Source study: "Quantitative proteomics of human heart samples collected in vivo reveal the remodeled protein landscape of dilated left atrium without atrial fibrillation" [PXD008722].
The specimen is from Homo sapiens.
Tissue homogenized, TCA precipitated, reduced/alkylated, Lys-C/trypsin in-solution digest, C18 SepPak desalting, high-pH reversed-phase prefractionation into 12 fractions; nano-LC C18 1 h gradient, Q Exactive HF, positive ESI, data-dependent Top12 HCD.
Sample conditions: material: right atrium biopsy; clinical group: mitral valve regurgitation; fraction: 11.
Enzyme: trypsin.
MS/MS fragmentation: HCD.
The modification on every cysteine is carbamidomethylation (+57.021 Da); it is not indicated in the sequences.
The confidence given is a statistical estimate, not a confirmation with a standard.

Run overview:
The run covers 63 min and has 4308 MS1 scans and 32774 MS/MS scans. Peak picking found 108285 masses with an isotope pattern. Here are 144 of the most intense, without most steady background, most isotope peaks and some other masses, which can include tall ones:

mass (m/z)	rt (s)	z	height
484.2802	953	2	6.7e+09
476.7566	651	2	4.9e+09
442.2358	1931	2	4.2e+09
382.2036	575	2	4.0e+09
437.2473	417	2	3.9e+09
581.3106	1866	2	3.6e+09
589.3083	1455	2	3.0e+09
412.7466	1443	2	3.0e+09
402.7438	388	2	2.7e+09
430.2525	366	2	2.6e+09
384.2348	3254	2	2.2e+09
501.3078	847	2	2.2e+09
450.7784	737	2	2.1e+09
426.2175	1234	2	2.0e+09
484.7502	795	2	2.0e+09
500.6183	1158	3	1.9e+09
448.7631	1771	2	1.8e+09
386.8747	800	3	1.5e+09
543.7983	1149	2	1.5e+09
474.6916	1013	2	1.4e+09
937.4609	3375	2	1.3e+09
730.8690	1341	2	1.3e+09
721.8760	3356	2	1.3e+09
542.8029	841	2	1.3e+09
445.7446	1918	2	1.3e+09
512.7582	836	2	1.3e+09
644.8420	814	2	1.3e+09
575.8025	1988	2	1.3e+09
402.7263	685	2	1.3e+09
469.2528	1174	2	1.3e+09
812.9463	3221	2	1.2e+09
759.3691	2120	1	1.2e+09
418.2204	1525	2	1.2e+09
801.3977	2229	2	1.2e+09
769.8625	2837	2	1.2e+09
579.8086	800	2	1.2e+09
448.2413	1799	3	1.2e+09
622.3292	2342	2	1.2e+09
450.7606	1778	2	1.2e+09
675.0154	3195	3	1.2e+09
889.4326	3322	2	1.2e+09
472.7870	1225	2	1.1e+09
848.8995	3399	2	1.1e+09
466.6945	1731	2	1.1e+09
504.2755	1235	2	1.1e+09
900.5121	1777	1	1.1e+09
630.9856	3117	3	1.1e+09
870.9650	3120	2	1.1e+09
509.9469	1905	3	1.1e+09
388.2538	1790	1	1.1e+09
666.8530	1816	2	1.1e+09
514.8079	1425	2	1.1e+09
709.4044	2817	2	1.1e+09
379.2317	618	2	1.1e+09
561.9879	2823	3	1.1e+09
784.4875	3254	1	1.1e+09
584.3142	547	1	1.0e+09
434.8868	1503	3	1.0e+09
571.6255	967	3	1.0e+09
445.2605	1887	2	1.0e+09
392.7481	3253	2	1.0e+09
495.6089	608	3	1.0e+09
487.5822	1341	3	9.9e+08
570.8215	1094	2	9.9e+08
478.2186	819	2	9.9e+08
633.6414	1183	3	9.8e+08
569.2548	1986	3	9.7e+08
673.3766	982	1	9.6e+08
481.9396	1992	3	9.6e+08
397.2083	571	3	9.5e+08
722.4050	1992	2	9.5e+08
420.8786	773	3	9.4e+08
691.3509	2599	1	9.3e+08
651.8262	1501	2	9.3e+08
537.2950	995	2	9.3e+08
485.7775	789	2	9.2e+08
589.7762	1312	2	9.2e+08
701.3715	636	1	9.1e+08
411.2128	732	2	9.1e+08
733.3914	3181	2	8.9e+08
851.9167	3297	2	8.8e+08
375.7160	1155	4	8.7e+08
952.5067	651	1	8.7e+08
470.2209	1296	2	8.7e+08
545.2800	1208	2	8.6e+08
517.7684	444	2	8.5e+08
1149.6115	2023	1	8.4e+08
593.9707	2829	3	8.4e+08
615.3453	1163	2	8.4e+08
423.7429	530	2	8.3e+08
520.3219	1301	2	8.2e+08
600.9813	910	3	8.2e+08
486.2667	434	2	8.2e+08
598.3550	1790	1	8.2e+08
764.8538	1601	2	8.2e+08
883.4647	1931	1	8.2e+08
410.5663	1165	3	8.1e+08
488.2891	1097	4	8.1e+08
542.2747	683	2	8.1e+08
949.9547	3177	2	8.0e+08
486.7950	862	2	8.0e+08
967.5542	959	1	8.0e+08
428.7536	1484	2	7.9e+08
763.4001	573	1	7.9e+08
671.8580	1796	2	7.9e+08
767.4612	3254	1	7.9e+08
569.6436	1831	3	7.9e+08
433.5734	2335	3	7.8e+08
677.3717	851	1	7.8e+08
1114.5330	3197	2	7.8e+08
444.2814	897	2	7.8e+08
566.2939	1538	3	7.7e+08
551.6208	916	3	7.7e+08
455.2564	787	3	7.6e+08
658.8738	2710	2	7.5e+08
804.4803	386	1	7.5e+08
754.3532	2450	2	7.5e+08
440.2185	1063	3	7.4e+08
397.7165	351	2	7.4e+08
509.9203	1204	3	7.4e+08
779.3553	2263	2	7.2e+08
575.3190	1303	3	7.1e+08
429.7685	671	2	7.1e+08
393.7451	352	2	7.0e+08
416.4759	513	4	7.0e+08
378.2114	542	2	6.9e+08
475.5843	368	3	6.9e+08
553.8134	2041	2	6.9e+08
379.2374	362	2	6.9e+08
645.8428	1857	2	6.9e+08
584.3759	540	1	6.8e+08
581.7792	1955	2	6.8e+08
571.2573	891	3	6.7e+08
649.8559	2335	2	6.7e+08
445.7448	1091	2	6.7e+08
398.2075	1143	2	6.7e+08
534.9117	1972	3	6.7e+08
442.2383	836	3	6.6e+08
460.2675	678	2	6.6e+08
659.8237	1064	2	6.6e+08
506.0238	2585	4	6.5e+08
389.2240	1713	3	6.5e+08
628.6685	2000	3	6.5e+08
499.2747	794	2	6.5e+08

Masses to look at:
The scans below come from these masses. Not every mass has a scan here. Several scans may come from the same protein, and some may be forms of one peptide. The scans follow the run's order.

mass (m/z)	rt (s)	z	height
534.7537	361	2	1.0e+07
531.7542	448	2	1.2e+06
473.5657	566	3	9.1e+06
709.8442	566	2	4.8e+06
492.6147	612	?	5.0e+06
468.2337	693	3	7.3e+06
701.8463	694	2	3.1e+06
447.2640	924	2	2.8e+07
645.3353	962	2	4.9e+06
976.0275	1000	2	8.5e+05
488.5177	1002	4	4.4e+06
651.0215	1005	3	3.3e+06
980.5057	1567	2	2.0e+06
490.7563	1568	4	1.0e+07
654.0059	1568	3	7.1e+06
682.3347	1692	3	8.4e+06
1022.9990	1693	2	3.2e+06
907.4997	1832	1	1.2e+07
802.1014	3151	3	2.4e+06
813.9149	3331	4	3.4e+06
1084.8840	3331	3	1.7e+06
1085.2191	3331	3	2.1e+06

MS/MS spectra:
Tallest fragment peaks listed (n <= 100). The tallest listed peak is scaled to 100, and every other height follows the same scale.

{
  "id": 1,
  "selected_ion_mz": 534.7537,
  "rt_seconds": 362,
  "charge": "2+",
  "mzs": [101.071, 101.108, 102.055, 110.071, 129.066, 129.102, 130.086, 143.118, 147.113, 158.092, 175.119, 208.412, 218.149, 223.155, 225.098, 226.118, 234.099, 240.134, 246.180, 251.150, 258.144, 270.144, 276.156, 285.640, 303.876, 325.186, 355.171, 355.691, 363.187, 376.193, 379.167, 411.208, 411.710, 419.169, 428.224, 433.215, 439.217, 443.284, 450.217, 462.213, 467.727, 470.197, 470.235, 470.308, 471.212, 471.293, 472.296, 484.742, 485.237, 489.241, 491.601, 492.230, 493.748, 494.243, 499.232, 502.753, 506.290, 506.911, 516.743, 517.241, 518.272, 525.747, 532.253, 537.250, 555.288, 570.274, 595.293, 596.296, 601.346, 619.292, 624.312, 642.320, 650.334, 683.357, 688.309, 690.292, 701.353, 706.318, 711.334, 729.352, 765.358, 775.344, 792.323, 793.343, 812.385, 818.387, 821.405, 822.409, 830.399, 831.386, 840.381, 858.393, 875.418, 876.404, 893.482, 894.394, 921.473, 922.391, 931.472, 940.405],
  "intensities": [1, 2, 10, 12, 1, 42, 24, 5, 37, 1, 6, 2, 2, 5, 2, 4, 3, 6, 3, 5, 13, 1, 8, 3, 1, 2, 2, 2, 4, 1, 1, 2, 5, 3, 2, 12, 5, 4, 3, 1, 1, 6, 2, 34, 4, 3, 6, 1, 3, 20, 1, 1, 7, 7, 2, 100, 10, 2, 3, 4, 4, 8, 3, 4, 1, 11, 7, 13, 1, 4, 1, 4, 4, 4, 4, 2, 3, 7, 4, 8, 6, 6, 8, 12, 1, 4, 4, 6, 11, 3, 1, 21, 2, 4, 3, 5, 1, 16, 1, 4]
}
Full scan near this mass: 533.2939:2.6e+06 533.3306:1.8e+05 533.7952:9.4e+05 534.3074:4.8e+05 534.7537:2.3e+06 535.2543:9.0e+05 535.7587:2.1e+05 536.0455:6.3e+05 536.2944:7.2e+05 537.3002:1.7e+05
Fragment assignments:
y1 +K 147.113
y2 +E 276.156
y3 +S 363.187
y4 +S 450.217
y5 +S 537.250
y6 +L 650.334
y7 +D 765.358
y8 +R 921.473
b3 +M(+15.99)RD 419.169
b4 +L 532.253
b5 +S 619.292
b6 +S 706.318
b7 +S 793.343
b8 +E 922.391
y1-18 129.102
y1-17 130.086
y2-18 258.144
b3-64 355.171
b5-64 555.288
b6-64 642.320
b6-18 688.309
b7-64 729.352
b7-18 775.344
b8-64 858.393
a8 894.394
parent-64^2 502.753
parent-18^2 525.747
imm K 101.108
imm E 102.055
Putative peptide: M(+15.99)RDLSSSEK (confidence 0.99)
Protein: Dynactin subunit 1 (DCTN1, Q14203)

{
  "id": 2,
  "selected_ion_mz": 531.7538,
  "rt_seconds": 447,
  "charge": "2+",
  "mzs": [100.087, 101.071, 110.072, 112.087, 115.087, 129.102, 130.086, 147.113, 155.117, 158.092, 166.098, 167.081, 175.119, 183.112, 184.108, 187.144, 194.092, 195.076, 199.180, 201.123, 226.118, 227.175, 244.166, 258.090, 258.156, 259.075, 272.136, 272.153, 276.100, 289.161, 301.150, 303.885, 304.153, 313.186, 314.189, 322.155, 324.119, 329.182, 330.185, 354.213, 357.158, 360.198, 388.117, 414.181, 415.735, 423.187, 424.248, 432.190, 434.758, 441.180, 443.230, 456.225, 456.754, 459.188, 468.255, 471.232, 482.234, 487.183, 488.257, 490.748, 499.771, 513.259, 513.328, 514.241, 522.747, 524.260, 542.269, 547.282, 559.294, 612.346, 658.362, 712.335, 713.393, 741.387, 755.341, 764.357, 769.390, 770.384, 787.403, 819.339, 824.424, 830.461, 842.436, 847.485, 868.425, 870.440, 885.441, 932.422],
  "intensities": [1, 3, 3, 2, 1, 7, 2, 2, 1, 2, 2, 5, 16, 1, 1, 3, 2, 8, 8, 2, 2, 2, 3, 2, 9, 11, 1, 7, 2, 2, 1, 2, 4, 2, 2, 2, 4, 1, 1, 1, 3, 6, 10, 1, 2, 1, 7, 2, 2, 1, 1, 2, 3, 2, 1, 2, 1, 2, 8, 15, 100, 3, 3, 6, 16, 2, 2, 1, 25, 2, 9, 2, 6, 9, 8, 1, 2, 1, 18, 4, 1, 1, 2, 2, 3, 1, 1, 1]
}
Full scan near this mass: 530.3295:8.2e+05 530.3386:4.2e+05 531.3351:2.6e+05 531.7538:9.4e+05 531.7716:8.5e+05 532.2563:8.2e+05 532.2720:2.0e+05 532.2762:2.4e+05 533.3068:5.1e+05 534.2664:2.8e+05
Fragment assignments:
y1 +R 175.119
y2 +N 289.161
y3 +A 360.198
y4 +Q 488.257
y5 +A 559.294
y6 +V 658.362
y7 +E 787.403
b2 +QM(+15.99) 276.100
y1-17 158.092
y2-17 272.136
y4-17 471.232
y5-17 542.269
y7-18 769.390
y7-17 770.384
y8-64 870.440
b2-18 258.090
b2-17 259.075
b3-17 388.117
b4-17 487.183
a1 101.071
parent-18^2 522.747
imm R-17 112.087
Putative peptide: QM(+15.99)EVAQANR (confidence 0.99)
Protein: Dynactin subunit 1 (DCTN1, Q14203)

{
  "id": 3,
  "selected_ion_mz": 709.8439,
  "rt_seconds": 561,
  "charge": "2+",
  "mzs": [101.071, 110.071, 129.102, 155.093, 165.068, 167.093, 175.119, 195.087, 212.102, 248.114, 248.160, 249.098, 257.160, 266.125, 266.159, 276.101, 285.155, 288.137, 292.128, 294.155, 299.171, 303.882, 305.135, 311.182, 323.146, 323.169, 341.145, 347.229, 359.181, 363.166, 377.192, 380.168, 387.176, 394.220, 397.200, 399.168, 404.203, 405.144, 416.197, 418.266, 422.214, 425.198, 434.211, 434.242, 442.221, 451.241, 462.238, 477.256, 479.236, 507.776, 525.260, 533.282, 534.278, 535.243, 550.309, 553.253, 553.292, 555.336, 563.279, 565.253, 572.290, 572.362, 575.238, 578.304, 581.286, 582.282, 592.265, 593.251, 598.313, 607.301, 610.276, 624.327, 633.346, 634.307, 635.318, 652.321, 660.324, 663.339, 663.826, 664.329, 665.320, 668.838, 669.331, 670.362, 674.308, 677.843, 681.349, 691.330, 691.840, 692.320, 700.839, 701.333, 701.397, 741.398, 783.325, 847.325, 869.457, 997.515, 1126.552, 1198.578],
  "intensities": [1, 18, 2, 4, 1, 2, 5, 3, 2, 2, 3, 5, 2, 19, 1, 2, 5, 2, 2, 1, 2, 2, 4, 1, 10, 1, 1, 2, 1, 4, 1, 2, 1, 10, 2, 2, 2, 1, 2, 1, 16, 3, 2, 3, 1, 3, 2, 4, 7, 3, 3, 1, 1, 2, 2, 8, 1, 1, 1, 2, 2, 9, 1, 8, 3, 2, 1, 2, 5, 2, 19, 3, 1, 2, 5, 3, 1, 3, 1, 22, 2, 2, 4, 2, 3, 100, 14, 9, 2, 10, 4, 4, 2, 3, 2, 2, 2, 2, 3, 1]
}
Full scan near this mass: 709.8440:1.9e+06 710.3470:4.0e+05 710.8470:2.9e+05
Fragment assignments:
y1 +R 175.119
y4 +LQR 572.362
y8^2 507.776
b2 +M(+15.99)Q 276.101
b3 +E 405.144
b7 847.325
y4-17 555.336
y5-17 670.362
y6-17 741.398
y7-17 869.457
y8-17 997.515
y9-17 1126.552
b2-64 212.102
b3-64 341.145
b7-64 783.325
parent-64^2 677.843
parent-18^2 700.839
parent-17^2 701.333
imm Q 101.071
Putative peptide: M(+15.99)QEQQADLQRR (confidence 0.90)
Protein: Dynactin subunit 1 (DCTN1, Q14203)

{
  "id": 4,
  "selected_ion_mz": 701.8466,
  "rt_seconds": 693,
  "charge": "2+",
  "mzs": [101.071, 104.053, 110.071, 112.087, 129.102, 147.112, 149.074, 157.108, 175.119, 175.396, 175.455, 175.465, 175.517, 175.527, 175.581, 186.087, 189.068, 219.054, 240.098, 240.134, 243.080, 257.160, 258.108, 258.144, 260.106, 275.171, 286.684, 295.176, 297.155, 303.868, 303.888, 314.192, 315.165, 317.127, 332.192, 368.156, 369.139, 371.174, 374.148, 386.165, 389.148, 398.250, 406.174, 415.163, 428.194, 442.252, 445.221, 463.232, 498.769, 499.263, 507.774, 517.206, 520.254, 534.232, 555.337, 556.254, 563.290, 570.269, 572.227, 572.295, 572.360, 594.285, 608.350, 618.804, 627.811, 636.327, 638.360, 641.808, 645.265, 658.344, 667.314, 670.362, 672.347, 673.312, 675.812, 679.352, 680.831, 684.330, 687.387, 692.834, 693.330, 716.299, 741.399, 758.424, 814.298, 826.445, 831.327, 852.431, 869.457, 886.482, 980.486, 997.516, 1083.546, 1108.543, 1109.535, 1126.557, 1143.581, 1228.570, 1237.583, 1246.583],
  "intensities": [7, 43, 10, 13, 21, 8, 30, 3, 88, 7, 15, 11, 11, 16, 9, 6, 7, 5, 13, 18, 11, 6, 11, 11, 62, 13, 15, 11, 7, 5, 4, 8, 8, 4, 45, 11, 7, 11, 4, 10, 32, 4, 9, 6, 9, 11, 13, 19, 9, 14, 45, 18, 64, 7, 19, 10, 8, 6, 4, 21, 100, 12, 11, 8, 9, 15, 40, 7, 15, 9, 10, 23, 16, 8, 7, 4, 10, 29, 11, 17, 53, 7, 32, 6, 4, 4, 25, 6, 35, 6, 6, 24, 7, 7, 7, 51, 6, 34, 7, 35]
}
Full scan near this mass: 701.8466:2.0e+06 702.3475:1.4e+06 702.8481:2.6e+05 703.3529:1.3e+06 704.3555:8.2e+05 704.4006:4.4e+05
Relative to scan 3, the neutral mass is about 15.99 Da lighter. Shared peaks include scan 3's y1, y4 and y8^2. Moved by the same mass: that scan's b2 to 260.106, b3 to 389.148, b7 to 831.327.
Fragment assignments:
y1 +R 175.119
y4 +LQR 572.360
y5 +D 687.387
y6 +A 758.424
y7 +Q 886.482
y8^2 +Q 507.774
y9 +E 1143.581
y9^2 572.295
y10^2 +Q 636.327
b2 +MQ 260.106
b3 +E 389.148
b4 +Q 517.206
b5 +Q 645.265
b6 +A 716.299
b7 +D 831.327
b10 +LQR 1228.570
y1-18 157.108
y2-17 314.192
y3-17 442.252
y4-17 555.337
y5-17 670.362
y6-17 741.399
y7-17 869.457
y8-17 997.516
y8-18^2 498.769
y8-17^2 499.263
y9-17 1126.557
y9-18^2 563.290
y10-17^2 627.811
b2-17 243.080
b7-17 814.298
parent-18^2 692.834
parent-17^2 693.330
internal QE-18 240.098
internal QE 258.108
internal QEQ-18 368.156
internal QEQ 386.165
internal LQR 398.250
imm Q 101.071
imm M 104.053
imm R-17 112.087
Putative peptide: MQEQQADLQRR (confidence 0.99)
Protein: Dynactin subunit 1 (DCTN1, Q14203)

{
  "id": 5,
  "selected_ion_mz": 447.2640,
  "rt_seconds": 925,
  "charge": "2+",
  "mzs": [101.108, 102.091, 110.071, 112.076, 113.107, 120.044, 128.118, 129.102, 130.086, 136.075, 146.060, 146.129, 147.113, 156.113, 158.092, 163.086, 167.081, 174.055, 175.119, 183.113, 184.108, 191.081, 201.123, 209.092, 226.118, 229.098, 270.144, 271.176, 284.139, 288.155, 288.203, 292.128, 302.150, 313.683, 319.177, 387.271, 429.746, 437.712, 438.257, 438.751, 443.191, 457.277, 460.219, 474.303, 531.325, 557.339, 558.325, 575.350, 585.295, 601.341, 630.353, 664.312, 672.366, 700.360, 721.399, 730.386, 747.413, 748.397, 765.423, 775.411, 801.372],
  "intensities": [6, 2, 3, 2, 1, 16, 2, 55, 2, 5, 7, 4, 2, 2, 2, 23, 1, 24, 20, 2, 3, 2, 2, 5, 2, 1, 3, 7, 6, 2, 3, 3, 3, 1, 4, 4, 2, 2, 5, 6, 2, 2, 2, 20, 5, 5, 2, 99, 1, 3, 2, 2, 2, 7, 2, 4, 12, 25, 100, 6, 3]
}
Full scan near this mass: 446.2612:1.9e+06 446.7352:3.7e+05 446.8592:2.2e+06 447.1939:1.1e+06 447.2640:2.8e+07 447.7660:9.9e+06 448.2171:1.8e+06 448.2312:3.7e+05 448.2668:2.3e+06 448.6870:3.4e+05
Fragment assignments:
y1 +R 175.119
y2 +I 288.203
y3 +V 387.271
y4 +S 474.303
y5 +T 575.350
y6 +W(+3.99) 765.423
b2 +KW(+3.99) 319.177
y1-17 158.092
y2-17 271.176
y4-17 457.277
y5-18 557.339
y5-17 558.325
y6-18 747.413
y6-17 748.397
b2-17 302.150
a1 101.108
parent-18^2 438.257
parent-17^2 438.751
internal TSV-18 270.144
internal TSV 288.155
internal W(+3.99)T 292.128
Putative peptide: KW(+3.99)TSVIR (confidence 0.90)
Protein: Platelet-activating factor acetylhydrolase IB subunit beta (PAFAH1B1, P43034)

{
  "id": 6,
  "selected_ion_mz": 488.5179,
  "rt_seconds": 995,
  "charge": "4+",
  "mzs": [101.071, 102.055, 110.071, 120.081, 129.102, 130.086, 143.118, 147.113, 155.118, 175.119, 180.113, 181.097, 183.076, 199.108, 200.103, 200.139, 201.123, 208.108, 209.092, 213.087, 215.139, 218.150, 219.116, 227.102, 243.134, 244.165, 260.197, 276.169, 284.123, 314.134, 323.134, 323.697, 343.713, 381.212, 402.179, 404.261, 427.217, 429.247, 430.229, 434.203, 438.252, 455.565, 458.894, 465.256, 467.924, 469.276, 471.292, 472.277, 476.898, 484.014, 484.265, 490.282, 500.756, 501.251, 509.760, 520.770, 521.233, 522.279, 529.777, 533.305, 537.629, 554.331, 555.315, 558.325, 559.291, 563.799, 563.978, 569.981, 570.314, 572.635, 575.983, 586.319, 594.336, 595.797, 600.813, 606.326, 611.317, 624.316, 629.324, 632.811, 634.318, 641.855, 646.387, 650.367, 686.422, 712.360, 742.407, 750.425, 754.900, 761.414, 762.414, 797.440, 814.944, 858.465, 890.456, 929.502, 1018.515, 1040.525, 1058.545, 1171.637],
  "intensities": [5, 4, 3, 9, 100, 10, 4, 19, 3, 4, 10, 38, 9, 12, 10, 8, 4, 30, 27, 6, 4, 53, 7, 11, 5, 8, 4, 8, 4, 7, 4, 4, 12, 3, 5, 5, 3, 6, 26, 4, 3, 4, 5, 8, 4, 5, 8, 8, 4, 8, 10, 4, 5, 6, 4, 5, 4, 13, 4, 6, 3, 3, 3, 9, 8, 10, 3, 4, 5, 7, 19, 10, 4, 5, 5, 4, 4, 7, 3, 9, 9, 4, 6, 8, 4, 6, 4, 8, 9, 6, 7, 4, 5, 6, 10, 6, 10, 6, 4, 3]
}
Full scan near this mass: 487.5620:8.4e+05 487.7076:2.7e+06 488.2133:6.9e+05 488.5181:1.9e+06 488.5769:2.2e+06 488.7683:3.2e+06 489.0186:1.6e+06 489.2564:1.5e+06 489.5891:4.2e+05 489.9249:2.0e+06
Fragment assignments:
y1 +K 147.113
y2 +A 218.150
y4 +PD 430.229
y5 +K 558.325
y6 +K 686.422
y6^2 343.713
y8 +GD 858.465
y9 +A 929.502
y9^2 465.256
y10 +E 1058.545
y10^2 529.777
y11 +L 1171.637
y11^2 586.319
y12^2 +K 650.367
y14^2 +SL 750.425
y15^2 +E 814.944
y16^3 +P 575.983
b14^2 761.414
y1-18 129.102
y1-17 130.086
y2-18 200.139
y2-17 201.123
y10-18^2 520.770
y12-17^2 641.855
b2-18 208.108
b2-17 209.092
b4-18 434.203
b5-18 521.233
b6-18 634.318
b7-18 762.414
b8-18^2 438.252
b12-18^2 624.316
a1 101.071
parent-18^4 484.014
parent-17^4 484.265
internal PE-28 199.108
internal PD 213.087
internal LE-28 215.139
internal PE 227.102
internal LE 243.134
internal PDA 284.123
internal PES 314.134
internal PESL 427.217
internal GDKK 429.247
internal DKKP 469.276
internal PESLK 555.315
imm E 102.055
Putative peptide: QPPESLKLEAGDKKPDAK (confidence 0.99)
Protein: NADH dehydrogenase [ubiquinone] iron-sulfur protein 3, mitochondrial (NDUFS3, O75489)
Probable second peptide in the scan: AQM(+15.99)VQEDLEKTR (3+), giving y1 175.119, b2 200.103, y3 404.261, y4 533.305, y5 646.387, y7 890.456, y8 1018.515

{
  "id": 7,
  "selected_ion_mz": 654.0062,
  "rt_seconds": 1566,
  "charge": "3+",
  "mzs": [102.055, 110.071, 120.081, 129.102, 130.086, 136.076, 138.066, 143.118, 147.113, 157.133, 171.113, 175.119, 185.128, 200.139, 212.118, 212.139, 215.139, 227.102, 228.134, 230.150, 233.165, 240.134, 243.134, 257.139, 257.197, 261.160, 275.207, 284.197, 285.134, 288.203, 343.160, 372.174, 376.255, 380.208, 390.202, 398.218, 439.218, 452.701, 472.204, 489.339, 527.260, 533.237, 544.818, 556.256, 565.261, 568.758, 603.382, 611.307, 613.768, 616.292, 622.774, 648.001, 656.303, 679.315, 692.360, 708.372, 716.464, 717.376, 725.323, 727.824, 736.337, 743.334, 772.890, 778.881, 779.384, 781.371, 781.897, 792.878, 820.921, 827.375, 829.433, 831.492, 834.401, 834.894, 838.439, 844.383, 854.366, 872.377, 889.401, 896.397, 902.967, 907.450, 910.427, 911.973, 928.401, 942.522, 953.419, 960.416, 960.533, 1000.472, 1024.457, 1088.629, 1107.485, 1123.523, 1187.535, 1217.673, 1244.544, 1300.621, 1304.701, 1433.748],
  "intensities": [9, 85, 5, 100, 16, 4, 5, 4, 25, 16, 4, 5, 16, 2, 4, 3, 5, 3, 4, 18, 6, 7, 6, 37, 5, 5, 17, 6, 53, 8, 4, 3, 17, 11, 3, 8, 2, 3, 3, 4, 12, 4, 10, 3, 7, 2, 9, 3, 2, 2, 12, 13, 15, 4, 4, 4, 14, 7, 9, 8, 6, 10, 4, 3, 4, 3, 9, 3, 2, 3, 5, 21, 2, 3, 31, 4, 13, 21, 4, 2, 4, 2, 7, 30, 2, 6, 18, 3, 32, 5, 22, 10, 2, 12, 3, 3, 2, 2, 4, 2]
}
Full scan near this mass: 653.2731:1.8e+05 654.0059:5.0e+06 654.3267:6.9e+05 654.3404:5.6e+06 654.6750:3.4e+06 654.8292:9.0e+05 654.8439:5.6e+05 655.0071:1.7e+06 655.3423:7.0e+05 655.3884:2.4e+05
Fragment assignments:
y1 +K 147.113
y2 +K 275.207
y3 +T 376.255
y4 +I 489.339
y5 +N 603.382
y6 +L 716.464
y7 +D 831.492
y8 +E 960.533
y9 +K 1088.629
y9^2 544.818
y10 +E 1217.673
y11 +S 1304.701
y12 +E 1433.748
y12^2 717.376
y13^2 +E 781.897
y14^2 +L 838.439
y15^2 +F 911.973
b2 +HF 285.134
b3 +L 398.218
b4 +E 527.260
b5 +E 656.303
b6 +S 743.334
b6^2 372.174
b7 +E 872.377
b8 +K 1000.472
b9^2 +E 565.261
b10 +D 1244.544
b10^2 622.774
b11^2 +L 679.315
b12^2 +N 736.337
b13^2 +I 792.878
b15^2 +TK 907.450
y1-18 129.102
y1-17 130.086
y2-18 257.197
y8-18 942.522
y12-18^2 708.372
y13-18^2 772.890
y14-18^2 829.433
y15-18^2 902.967
b3-18 380.208
b6-18 725.323
b7-18 854.366
b9-18^2 556.256
b10-18^2 613.768
b12-17^2 727.824
b14-18^2 834.401
b14-17^2 834.894
a2 257.139
a7 844.383
parent-18^3 648.001
internal LN-28 200.139
internal TK-18 212.139
internal IT 215.139
internal LN 228.134
internal TK 230.150
internal FL-28 233.165
internal LE 243.134
internal FL 261.160
internal DLN 343.160
internal FLE 390.202
internal EDLN 472.204
imm E 102.055
imm H 110.071
imm F 120.081
Putative peptide: HFLEESEKEDLNITKK (confidence 0.99)
Protein: Metalloendopeptidase OMA1, mitochondrial (OMA1, Q96E52)

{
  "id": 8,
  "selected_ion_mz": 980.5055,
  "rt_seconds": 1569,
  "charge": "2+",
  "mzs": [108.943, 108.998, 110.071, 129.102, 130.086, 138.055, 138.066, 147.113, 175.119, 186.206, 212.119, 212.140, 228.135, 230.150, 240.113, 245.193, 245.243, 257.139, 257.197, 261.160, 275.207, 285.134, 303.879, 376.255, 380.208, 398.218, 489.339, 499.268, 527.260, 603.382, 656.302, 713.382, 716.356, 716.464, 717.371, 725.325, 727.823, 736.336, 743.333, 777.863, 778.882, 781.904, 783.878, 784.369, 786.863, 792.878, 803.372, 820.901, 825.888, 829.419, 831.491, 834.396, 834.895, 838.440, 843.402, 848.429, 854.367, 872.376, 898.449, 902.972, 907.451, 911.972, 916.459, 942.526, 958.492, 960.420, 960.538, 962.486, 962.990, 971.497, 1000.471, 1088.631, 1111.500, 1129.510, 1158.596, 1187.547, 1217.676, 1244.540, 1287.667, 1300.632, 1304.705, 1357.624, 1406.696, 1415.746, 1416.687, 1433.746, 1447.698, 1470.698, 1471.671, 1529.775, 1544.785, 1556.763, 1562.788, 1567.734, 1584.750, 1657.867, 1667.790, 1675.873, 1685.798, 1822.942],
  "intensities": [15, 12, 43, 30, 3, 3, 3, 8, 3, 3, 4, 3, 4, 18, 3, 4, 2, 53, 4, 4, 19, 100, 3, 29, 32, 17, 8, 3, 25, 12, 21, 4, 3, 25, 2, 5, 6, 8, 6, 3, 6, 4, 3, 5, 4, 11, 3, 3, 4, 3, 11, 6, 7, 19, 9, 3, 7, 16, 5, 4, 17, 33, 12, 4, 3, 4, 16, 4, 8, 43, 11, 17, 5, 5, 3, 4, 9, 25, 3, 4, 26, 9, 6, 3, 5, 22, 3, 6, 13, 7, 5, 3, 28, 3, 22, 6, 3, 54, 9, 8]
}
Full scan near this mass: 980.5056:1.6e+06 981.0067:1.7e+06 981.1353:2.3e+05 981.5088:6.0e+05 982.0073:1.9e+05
Same neutral mass as scan 7, at another charge and at about the same time. The peaks in common include scan 7's y9, y10, y11, y12, y12^2, y13^2, y14^2 and y15^2.
Fragment assignments:
y1 +K 147.113
y2 +K 275.207
y3 +T 376.255
y4 +I 489.339
y5 +N 603.382
y6 +L 716.464
y7 +D 831.491
y8 +E 960.538
y9 +K 1088.631
y10 +E 1217.676
y11 +S 1304.705
y12 +E 1433.746
y12^2 717.371
y13 +E 1562.788
y13^2 781.904
y14 +L 1675.873
y14^2 838.440
y15 +F 1822.942
y15^2 911.972
b2 +HF 285.134
b3 +L 398.218
b4 +E 527.260
b5 +E 656.302
b6 +S 743.333
b7 +E 872.376
b8 +K 1000.471
b9 +E 1129.510
b10 +D 1244.540
b11 +L 1357.624
b12 +N 1471.671
b12^2 736.336
b13 +I 1584.750
b13^2 792.878
b14 +T 1685.798
b14^2 843.402
b15^2 +K 907.451
y1-18 129.102
y1-17 130.086
y2-18 257.197
y8-18 942.526
y11-17 1287.667
y12-18 1415.746
y13-18 1544.785
y14-18 1657.867
y15-18^2 902.972
b3-18 380.208
b6-18 725.325
b7-18 854.367
b9-18 1111.500
b12-17^2 727.823
b13-17 1567.734
b13-18^2 783.878
b13-17^2 784.369
b14-18 1667.790
b14-18^2 834.396
b14-17^2 834.895
b15-18^2 898.449
a2 257.139
a4 499.268
a13 1556.763
parent-18^2 971.497
internal TK-18 212.140
internal LN 228.135
internal TK 230.150
internal FL 261.160
imm H 110.071
Putative peptide: HFLEESEKEDLNITKK (confidence 0.99)
Protein: Metalloendopeptidase OMA1, mitochondrial (OMA1, Q96E52)

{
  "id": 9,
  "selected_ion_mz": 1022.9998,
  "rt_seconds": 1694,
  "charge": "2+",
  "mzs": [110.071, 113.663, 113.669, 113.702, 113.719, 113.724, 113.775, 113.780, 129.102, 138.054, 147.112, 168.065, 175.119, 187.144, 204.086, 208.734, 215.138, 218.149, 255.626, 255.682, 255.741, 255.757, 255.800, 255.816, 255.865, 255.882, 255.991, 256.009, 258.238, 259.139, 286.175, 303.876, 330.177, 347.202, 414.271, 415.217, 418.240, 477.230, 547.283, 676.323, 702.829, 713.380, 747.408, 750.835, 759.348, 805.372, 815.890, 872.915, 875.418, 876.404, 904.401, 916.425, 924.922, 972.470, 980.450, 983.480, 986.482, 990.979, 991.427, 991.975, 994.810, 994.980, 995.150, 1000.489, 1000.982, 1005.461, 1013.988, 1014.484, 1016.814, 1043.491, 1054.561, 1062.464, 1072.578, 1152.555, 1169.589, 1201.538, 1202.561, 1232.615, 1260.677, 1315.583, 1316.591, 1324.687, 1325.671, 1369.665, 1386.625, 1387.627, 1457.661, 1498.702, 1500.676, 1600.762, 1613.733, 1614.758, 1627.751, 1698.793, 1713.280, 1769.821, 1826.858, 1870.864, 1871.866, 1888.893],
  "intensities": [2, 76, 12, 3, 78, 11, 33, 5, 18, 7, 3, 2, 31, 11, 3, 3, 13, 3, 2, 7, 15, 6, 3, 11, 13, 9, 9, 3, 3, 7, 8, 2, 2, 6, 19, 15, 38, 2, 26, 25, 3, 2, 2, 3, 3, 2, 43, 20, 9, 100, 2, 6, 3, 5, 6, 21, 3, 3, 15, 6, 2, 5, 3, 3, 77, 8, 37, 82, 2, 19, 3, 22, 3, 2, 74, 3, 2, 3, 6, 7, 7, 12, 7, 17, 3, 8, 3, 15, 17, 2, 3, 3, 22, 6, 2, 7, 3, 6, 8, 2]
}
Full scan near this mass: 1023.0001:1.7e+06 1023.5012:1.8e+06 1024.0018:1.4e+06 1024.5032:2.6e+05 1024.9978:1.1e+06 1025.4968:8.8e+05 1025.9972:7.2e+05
Fragment assignments:
y1 +R 175.119
y3 +AT 347.202
y4 +A 418.240
y5 +E 547.283
y6 +E 676.323
y7 +E 805.372
y8 +A 876.404
y9 +D 991.427
y10 +A 1062.464
y14^2 759.348
y15^2 +I 815.890
y18^2 +LAE 972.470
b2 +TL 215.138
b3 +A 286.175
b4 +E 415.217
b7 +INA 713.380
b10 +NRA 1054.561
b11 +D 1169.589
b13 +AE 1369.665
b14 +E 1498.702
b15 +E 1627.751
b16 +A 1698.793
b17 +A 1769.821
b18 +T 1870.864
y2-17 259.139
y3-17 330.177
y11-17 1201.538
y12-17 1315.583
y13-17 1386.625
y14-17 1500.676
y14-17^2 750.835
y15-17 1613.733
b11-17 1152.555
a2 187.144
parent-18^2 1013.988
parent-17^2 1014.484
y12-17 iso1 1316.591
b18 iso1 1871.866
Putative peptide: TLAEINANRADAEEEAATR (confidence 0.99)
Protein: Cytoplasmic dynein 1 intermediate chain 2 (DYNC1I2, Q13409)

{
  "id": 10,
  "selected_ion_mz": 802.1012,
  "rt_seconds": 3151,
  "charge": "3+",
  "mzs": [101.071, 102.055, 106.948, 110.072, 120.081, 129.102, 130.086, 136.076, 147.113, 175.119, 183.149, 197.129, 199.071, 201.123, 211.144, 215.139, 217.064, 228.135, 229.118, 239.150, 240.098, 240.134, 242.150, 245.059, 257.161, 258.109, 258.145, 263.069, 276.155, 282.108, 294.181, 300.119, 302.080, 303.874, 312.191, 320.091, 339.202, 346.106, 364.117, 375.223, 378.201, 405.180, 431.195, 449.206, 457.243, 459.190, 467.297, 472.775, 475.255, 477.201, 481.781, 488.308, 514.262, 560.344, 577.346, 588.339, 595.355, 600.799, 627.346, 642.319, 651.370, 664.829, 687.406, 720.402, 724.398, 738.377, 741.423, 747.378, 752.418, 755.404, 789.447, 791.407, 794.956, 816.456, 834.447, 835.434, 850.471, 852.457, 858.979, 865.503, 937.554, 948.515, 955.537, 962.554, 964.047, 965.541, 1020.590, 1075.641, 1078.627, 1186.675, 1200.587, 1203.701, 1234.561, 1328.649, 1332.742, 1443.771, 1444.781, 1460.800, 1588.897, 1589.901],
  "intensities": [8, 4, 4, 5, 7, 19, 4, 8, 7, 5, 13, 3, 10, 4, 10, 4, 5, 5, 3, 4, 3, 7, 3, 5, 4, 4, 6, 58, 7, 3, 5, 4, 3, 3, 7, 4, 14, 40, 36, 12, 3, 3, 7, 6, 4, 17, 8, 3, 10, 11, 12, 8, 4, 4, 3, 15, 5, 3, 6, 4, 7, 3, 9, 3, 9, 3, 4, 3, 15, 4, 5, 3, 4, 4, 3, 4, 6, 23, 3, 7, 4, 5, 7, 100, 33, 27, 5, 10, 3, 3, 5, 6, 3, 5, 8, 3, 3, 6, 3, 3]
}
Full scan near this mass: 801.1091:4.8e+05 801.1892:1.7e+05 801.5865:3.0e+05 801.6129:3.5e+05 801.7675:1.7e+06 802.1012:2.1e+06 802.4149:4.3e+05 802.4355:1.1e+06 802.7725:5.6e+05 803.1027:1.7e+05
Fragment assignments:
y1 +K 147.113
y2 +E 276.155
y3 +V 375.223
y4 +I 488.308
y5 +Y 651.370
y6 +T 752.418
y7 +L 865.503
y8 +P 962.554
y8^2 481.781
y9 +I 1075.641
y10 +Q 1203.701
y11 +E 1332.742
y12 +Q 1460.800
y13 +K 1588.897
y13^2 794.956
y14^2 +Q 858.979
y16^2 +PI 964.047
y17^2 +L 1020.590
b2 +M(+15.99)D 263.069
b3 +T 364.117
b4 +L 477.201
b10 1200.587
b10^2 600.799
b11 +Q 1328.649
b11^2 664.829
y1-18 129.102
y1-17 130.086
y2-18 258.145
y8-18^2 472.775
y10-17 1186.675
y12-17 1443.771
y14-17^2 850.471
y16-17^2 955.537
b2-64 199.071
b2-18 245.059
b3-64 300.119
b3-18 346.106
b4-18 459.190
a4 449.206
internal LP-28 183.149
internal TL-18 197.129
internal VE-28 201.123
internal LP 211.144
internal TL 215.139
internal VE 229.118
internal QE-18 240.098
internal IQ 242.150
internal QK 257.161
internal QE 258.109
internal TLP-18 294.181
internal TLP 312.191
internal PIQ 339.202
internal LTY 378.201
internal PIQK 467.297
internal PLTY 475.255
internal QKQE 514.262
internal PLTYI 588.339
internal PIQKQ 595.355
internal PLTYIV 687.406
internal PIQKQE 724.398
imm Q 101.071
imm E 102.055
imm Y 136.076
y12-17 iso1 1444.781
y13 iso1 1589.901
Putative peptide: M(+15.99)DTLPIQKQEQIPLTYIVEK at M+1 (confidence 0.99)
Protein: Metalloendopeptidase OMA1, mitochondrial (OMA1, Q96E52)

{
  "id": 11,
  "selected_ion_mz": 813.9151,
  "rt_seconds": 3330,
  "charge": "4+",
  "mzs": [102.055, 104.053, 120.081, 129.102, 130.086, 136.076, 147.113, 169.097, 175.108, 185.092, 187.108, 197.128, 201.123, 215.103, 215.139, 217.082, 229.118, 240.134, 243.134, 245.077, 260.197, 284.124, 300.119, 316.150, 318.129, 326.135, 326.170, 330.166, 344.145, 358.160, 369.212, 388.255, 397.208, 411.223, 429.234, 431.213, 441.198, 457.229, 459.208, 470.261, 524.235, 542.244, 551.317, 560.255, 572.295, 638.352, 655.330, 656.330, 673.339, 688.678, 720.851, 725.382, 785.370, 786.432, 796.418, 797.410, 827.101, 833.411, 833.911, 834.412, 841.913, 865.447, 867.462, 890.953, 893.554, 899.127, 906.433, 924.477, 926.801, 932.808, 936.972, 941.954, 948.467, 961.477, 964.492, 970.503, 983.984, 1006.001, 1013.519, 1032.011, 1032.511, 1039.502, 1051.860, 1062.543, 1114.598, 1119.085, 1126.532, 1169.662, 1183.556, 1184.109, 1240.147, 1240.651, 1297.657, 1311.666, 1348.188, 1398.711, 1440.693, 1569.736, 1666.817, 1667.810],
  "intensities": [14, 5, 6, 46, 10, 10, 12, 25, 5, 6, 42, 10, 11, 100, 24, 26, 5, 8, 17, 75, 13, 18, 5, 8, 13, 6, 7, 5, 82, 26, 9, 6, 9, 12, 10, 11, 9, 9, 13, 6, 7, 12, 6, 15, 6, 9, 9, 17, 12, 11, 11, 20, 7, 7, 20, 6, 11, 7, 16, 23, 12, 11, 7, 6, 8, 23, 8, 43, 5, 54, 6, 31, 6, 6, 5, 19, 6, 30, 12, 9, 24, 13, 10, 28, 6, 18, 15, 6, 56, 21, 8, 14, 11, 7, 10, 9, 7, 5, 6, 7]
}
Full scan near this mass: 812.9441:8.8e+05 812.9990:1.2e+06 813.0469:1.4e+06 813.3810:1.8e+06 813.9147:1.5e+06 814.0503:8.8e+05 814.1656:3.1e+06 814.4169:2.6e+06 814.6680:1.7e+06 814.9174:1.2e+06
Fragment assignments:
y1 +K 147.113
y2 +L 260.197
y3 +Q 388.255
y4 +Y 551.317
y5 +S 638.352
y6 +S 725.382
y7 +A 796.418
y8 +A 867.462
y9 +G 924.477
y10 +D 1039.502
y11 +S 1126.532
y12 +G 1183.556
y13^2 +K 656.330
y14 +E 1440.693
y14^2 720.851
y15 +E 1569.736
y15^2 785.370
y16^2 +I 841.913
y17^2 +E 906.433
y18^2 +A 941.954
y19^2 +K 1006.001
y20^2 +L 1062.543
y21^2 +I 1119.085
y23^2 +LE 1240.147
y23^3 827.101
y24^2 +D 1297.657
y24^3 865.447
y25^2 +T 1348.188
y25^3 899.127
y26^2 +T 1398.711
y26^3 932.808
y27^3 +L 970.503
y28^3 +E 1013.519
y29^3 +D 1051.860
b2 +VD 215.103
b3 +E 344.145
b4 +L 457.229
y1-18 129.102
y1-17 130.086
b3-18 326.135
a2 187.108
a3 316.150
a4 429.234
internal LT-18 197.128
internal DL-28 201.123
internal LT 215.139
internal TD 217.082
internal DL 229.118
internal EL 243.134
internal DE 245.077
internal TTD-18 300.119
internal TTD 318.129
internal TDL 330.166
internal DEL 358.160
internal LTTD 431.213
internal DELT 459.208
imm E 102.055
imm Y 136.076
y23^2 iso1 1240.651
Putative peptide: VDELTTDLEILKAEIEEKGSDGAASSYQLK (confidence 0.99)
Protein: Dynactin subunit 1 (DCTN1, Q14203)

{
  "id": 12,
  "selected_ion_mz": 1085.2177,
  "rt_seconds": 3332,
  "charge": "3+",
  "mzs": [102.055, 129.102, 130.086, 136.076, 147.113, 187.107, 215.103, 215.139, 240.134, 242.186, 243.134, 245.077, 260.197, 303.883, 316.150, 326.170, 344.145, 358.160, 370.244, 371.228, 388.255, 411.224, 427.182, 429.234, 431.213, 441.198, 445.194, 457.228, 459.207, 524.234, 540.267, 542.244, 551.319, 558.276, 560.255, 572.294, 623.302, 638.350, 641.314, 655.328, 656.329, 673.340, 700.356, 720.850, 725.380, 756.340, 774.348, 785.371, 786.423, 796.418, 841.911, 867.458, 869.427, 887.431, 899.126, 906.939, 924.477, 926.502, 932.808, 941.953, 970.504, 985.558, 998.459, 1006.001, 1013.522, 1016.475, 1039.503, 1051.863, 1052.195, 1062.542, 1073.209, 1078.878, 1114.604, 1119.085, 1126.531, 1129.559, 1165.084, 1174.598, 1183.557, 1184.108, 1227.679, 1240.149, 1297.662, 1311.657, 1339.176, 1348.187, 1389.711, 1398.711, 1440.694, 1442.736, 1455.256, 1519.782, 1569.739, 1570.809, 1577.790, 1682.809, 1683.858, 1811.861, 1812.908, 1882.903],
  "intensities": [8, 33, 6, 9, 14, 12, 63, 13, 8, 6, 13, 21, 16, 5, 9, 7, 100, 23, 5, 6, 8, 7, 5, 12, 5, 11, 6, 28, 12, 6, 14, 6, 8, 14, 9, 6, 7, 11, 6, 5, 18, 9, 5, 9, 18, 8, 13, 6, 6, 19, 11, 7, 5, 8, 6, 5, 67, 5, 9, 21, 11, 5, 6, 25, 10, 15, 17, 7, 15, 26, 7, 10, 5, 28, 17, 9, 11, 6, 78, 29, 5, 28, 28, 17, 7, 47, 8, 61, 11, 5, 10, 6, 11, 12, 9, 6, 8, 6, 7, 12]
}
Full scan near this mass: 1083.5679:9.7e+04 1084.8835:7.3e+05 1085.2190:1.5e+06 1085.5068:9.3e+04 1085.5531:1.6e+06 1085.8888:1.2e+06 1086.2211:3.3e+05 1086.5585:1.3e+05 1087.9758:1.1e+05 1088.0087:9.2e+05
Fragment assignments:
y1 +K 147.113
y2 +L 260.197
y3 +Q 388.255
y4 +Y 551.319
y5 +S 638.350
y6 +S 725.380
y7 +A 796.418
y8 +A 867.458
y9 +G 924.477
y10 +D 1039.503
y11 +S 1126.531
y12 +G 1183.557
y13 +K 1311.657
y13^2 656.329
y14 +E 1440.694
y14^2 720.850
y15 +E 1569.739
y15^2 785.371
y16 +I 1682.809
y16^2 841.911
y17 +E 1811.861
y18 +A 1882.903
y18^2 941.953
y19^2 +K 1006.001
y20^2 +L 1062.542
y21^2 +I 1119.085
y23^2 +LE 1240.149
y24^2 +D 1297.662
y25^2 +T 1348.187
y26^2 +T 1398.711
y27^2 +L 1455.256
y27^3 970.504
y28^2 +E 1519.782
y28^3 1013.522
y29^3 +D 1051.863
b2 +VD 215.103
b3 +E 344.145
b4 +L 457.228
b5 +T 558.276
b7 +TD 774.348
b8 +L 887.431
b9 +E 1016.475
b10 +I 1129.559
b14 1570.809
b21^2 1165.084
y1-18 129.102
y1-17 130.086
y2-18 242.186
y3-18 370.244
y3-17 371.228
y22-18^2 1174.598
y25-18^2 1339.176
y26-18^2 1389.711
b5-18 540.267
b6-18 641.314
b7-18 756.340
b8-18 869.427
b9-18 998.459
a2 187.107
a3 316.150
a4 429.234
parent-18^3 1078.878
internal LT 215.139
internal EL 243.134
internal DE 245.077
internal DEL 358.160
internal LTTD 431.213
internal DELT 459.207
imm E 102.055
imm Y 136.076
y29^3 iso1 1052.195
Putative peptide: VDELTTDLEILKAEIEEKGSDGAASSYQLK at M+1 (confidence 0.99)
Protein: Dynactin subunit 1 (DCTN1, Q14203)

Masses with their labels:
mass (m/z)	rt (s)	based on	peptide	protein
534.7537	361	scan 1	M(+15.99)RDLSSSEK	DCTN1
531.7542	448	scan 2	QM(+15.99)EVAQANR	DCTN1
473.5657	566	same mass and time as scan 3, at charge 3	M(+15.99)QEQQADLQRR	DCTN1
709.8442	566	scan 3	M(+15.99)QEQQADLQRR	DCTN1
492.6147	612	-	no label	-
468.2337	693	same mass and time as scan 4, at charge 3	MQEQQADLQRR	DCTN1
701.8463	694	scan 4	MQEQQADLQRR	DCTN1
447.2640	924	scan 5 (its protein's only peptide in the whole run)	KW(+3.99)TSVIR	PAFAH1B1 (rests on one peptide)
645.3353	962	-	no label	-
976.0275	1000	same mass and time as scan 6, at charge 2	QPPESLKLEAGDKKPDAK	NDUFS3
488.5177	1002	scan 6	QPPESLKLEAGDKKPDAK	NDUFS3
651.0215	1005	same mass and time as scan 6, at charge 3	QPPESLKLEAGDKKPDAK	NDUFS3
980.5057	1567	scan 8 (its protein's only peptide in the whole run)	HFLEESEKEDLNITKK	OMA1 (rests on one peptide)
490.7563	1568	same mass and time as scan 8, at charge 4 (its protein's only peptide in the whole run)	HFLEESEKEDLNITKK	OMA1 (rests on one peptide)
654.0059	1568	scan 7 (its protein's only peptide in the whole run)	HFLEESEKEDLNITKK	OMA1 (rests on one peptide)
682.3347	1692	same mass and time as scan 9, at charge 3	TLAEINANRADAEEEAATR	DYNC1I2
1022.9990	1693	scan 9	TLAEINANRADAEEEAATR	DYNC1I2
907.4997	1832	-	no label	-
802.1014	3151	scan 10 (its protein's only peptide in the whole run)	M(+15.99)DTLPIQKQEQIPLTYIVEK at M+1	OMA1 (rests on one peptide)
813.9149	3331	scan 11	VDELTTDLEILKAEIEEKGSDGAASSYQLK	DCTN1
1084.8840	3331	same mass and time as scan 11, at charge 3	VDELTTDLEILKAEIEEKGSDGAASSYQLK	DCTN1
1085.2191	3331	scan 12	VDELTTDLEILKAEIEEKGSDGAASSYQLK at M+1	DCTN1

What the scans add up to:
- Scans 1, 2, 3, 4, 11 and 12: 4 peptides of Dynactin subunit 1 (DCTN1, Q14203). These scans cover residues 265-275, 332-361, 377-385 and 575-583 of its 1278 residues.
- Scans 7, 8 and 10: 2 peptides of Metalloendopeptidase OMA1, mitochondrial (OMA1, Q96E52). These scans cover residues 483-498 and 501-520 of its 524 residues.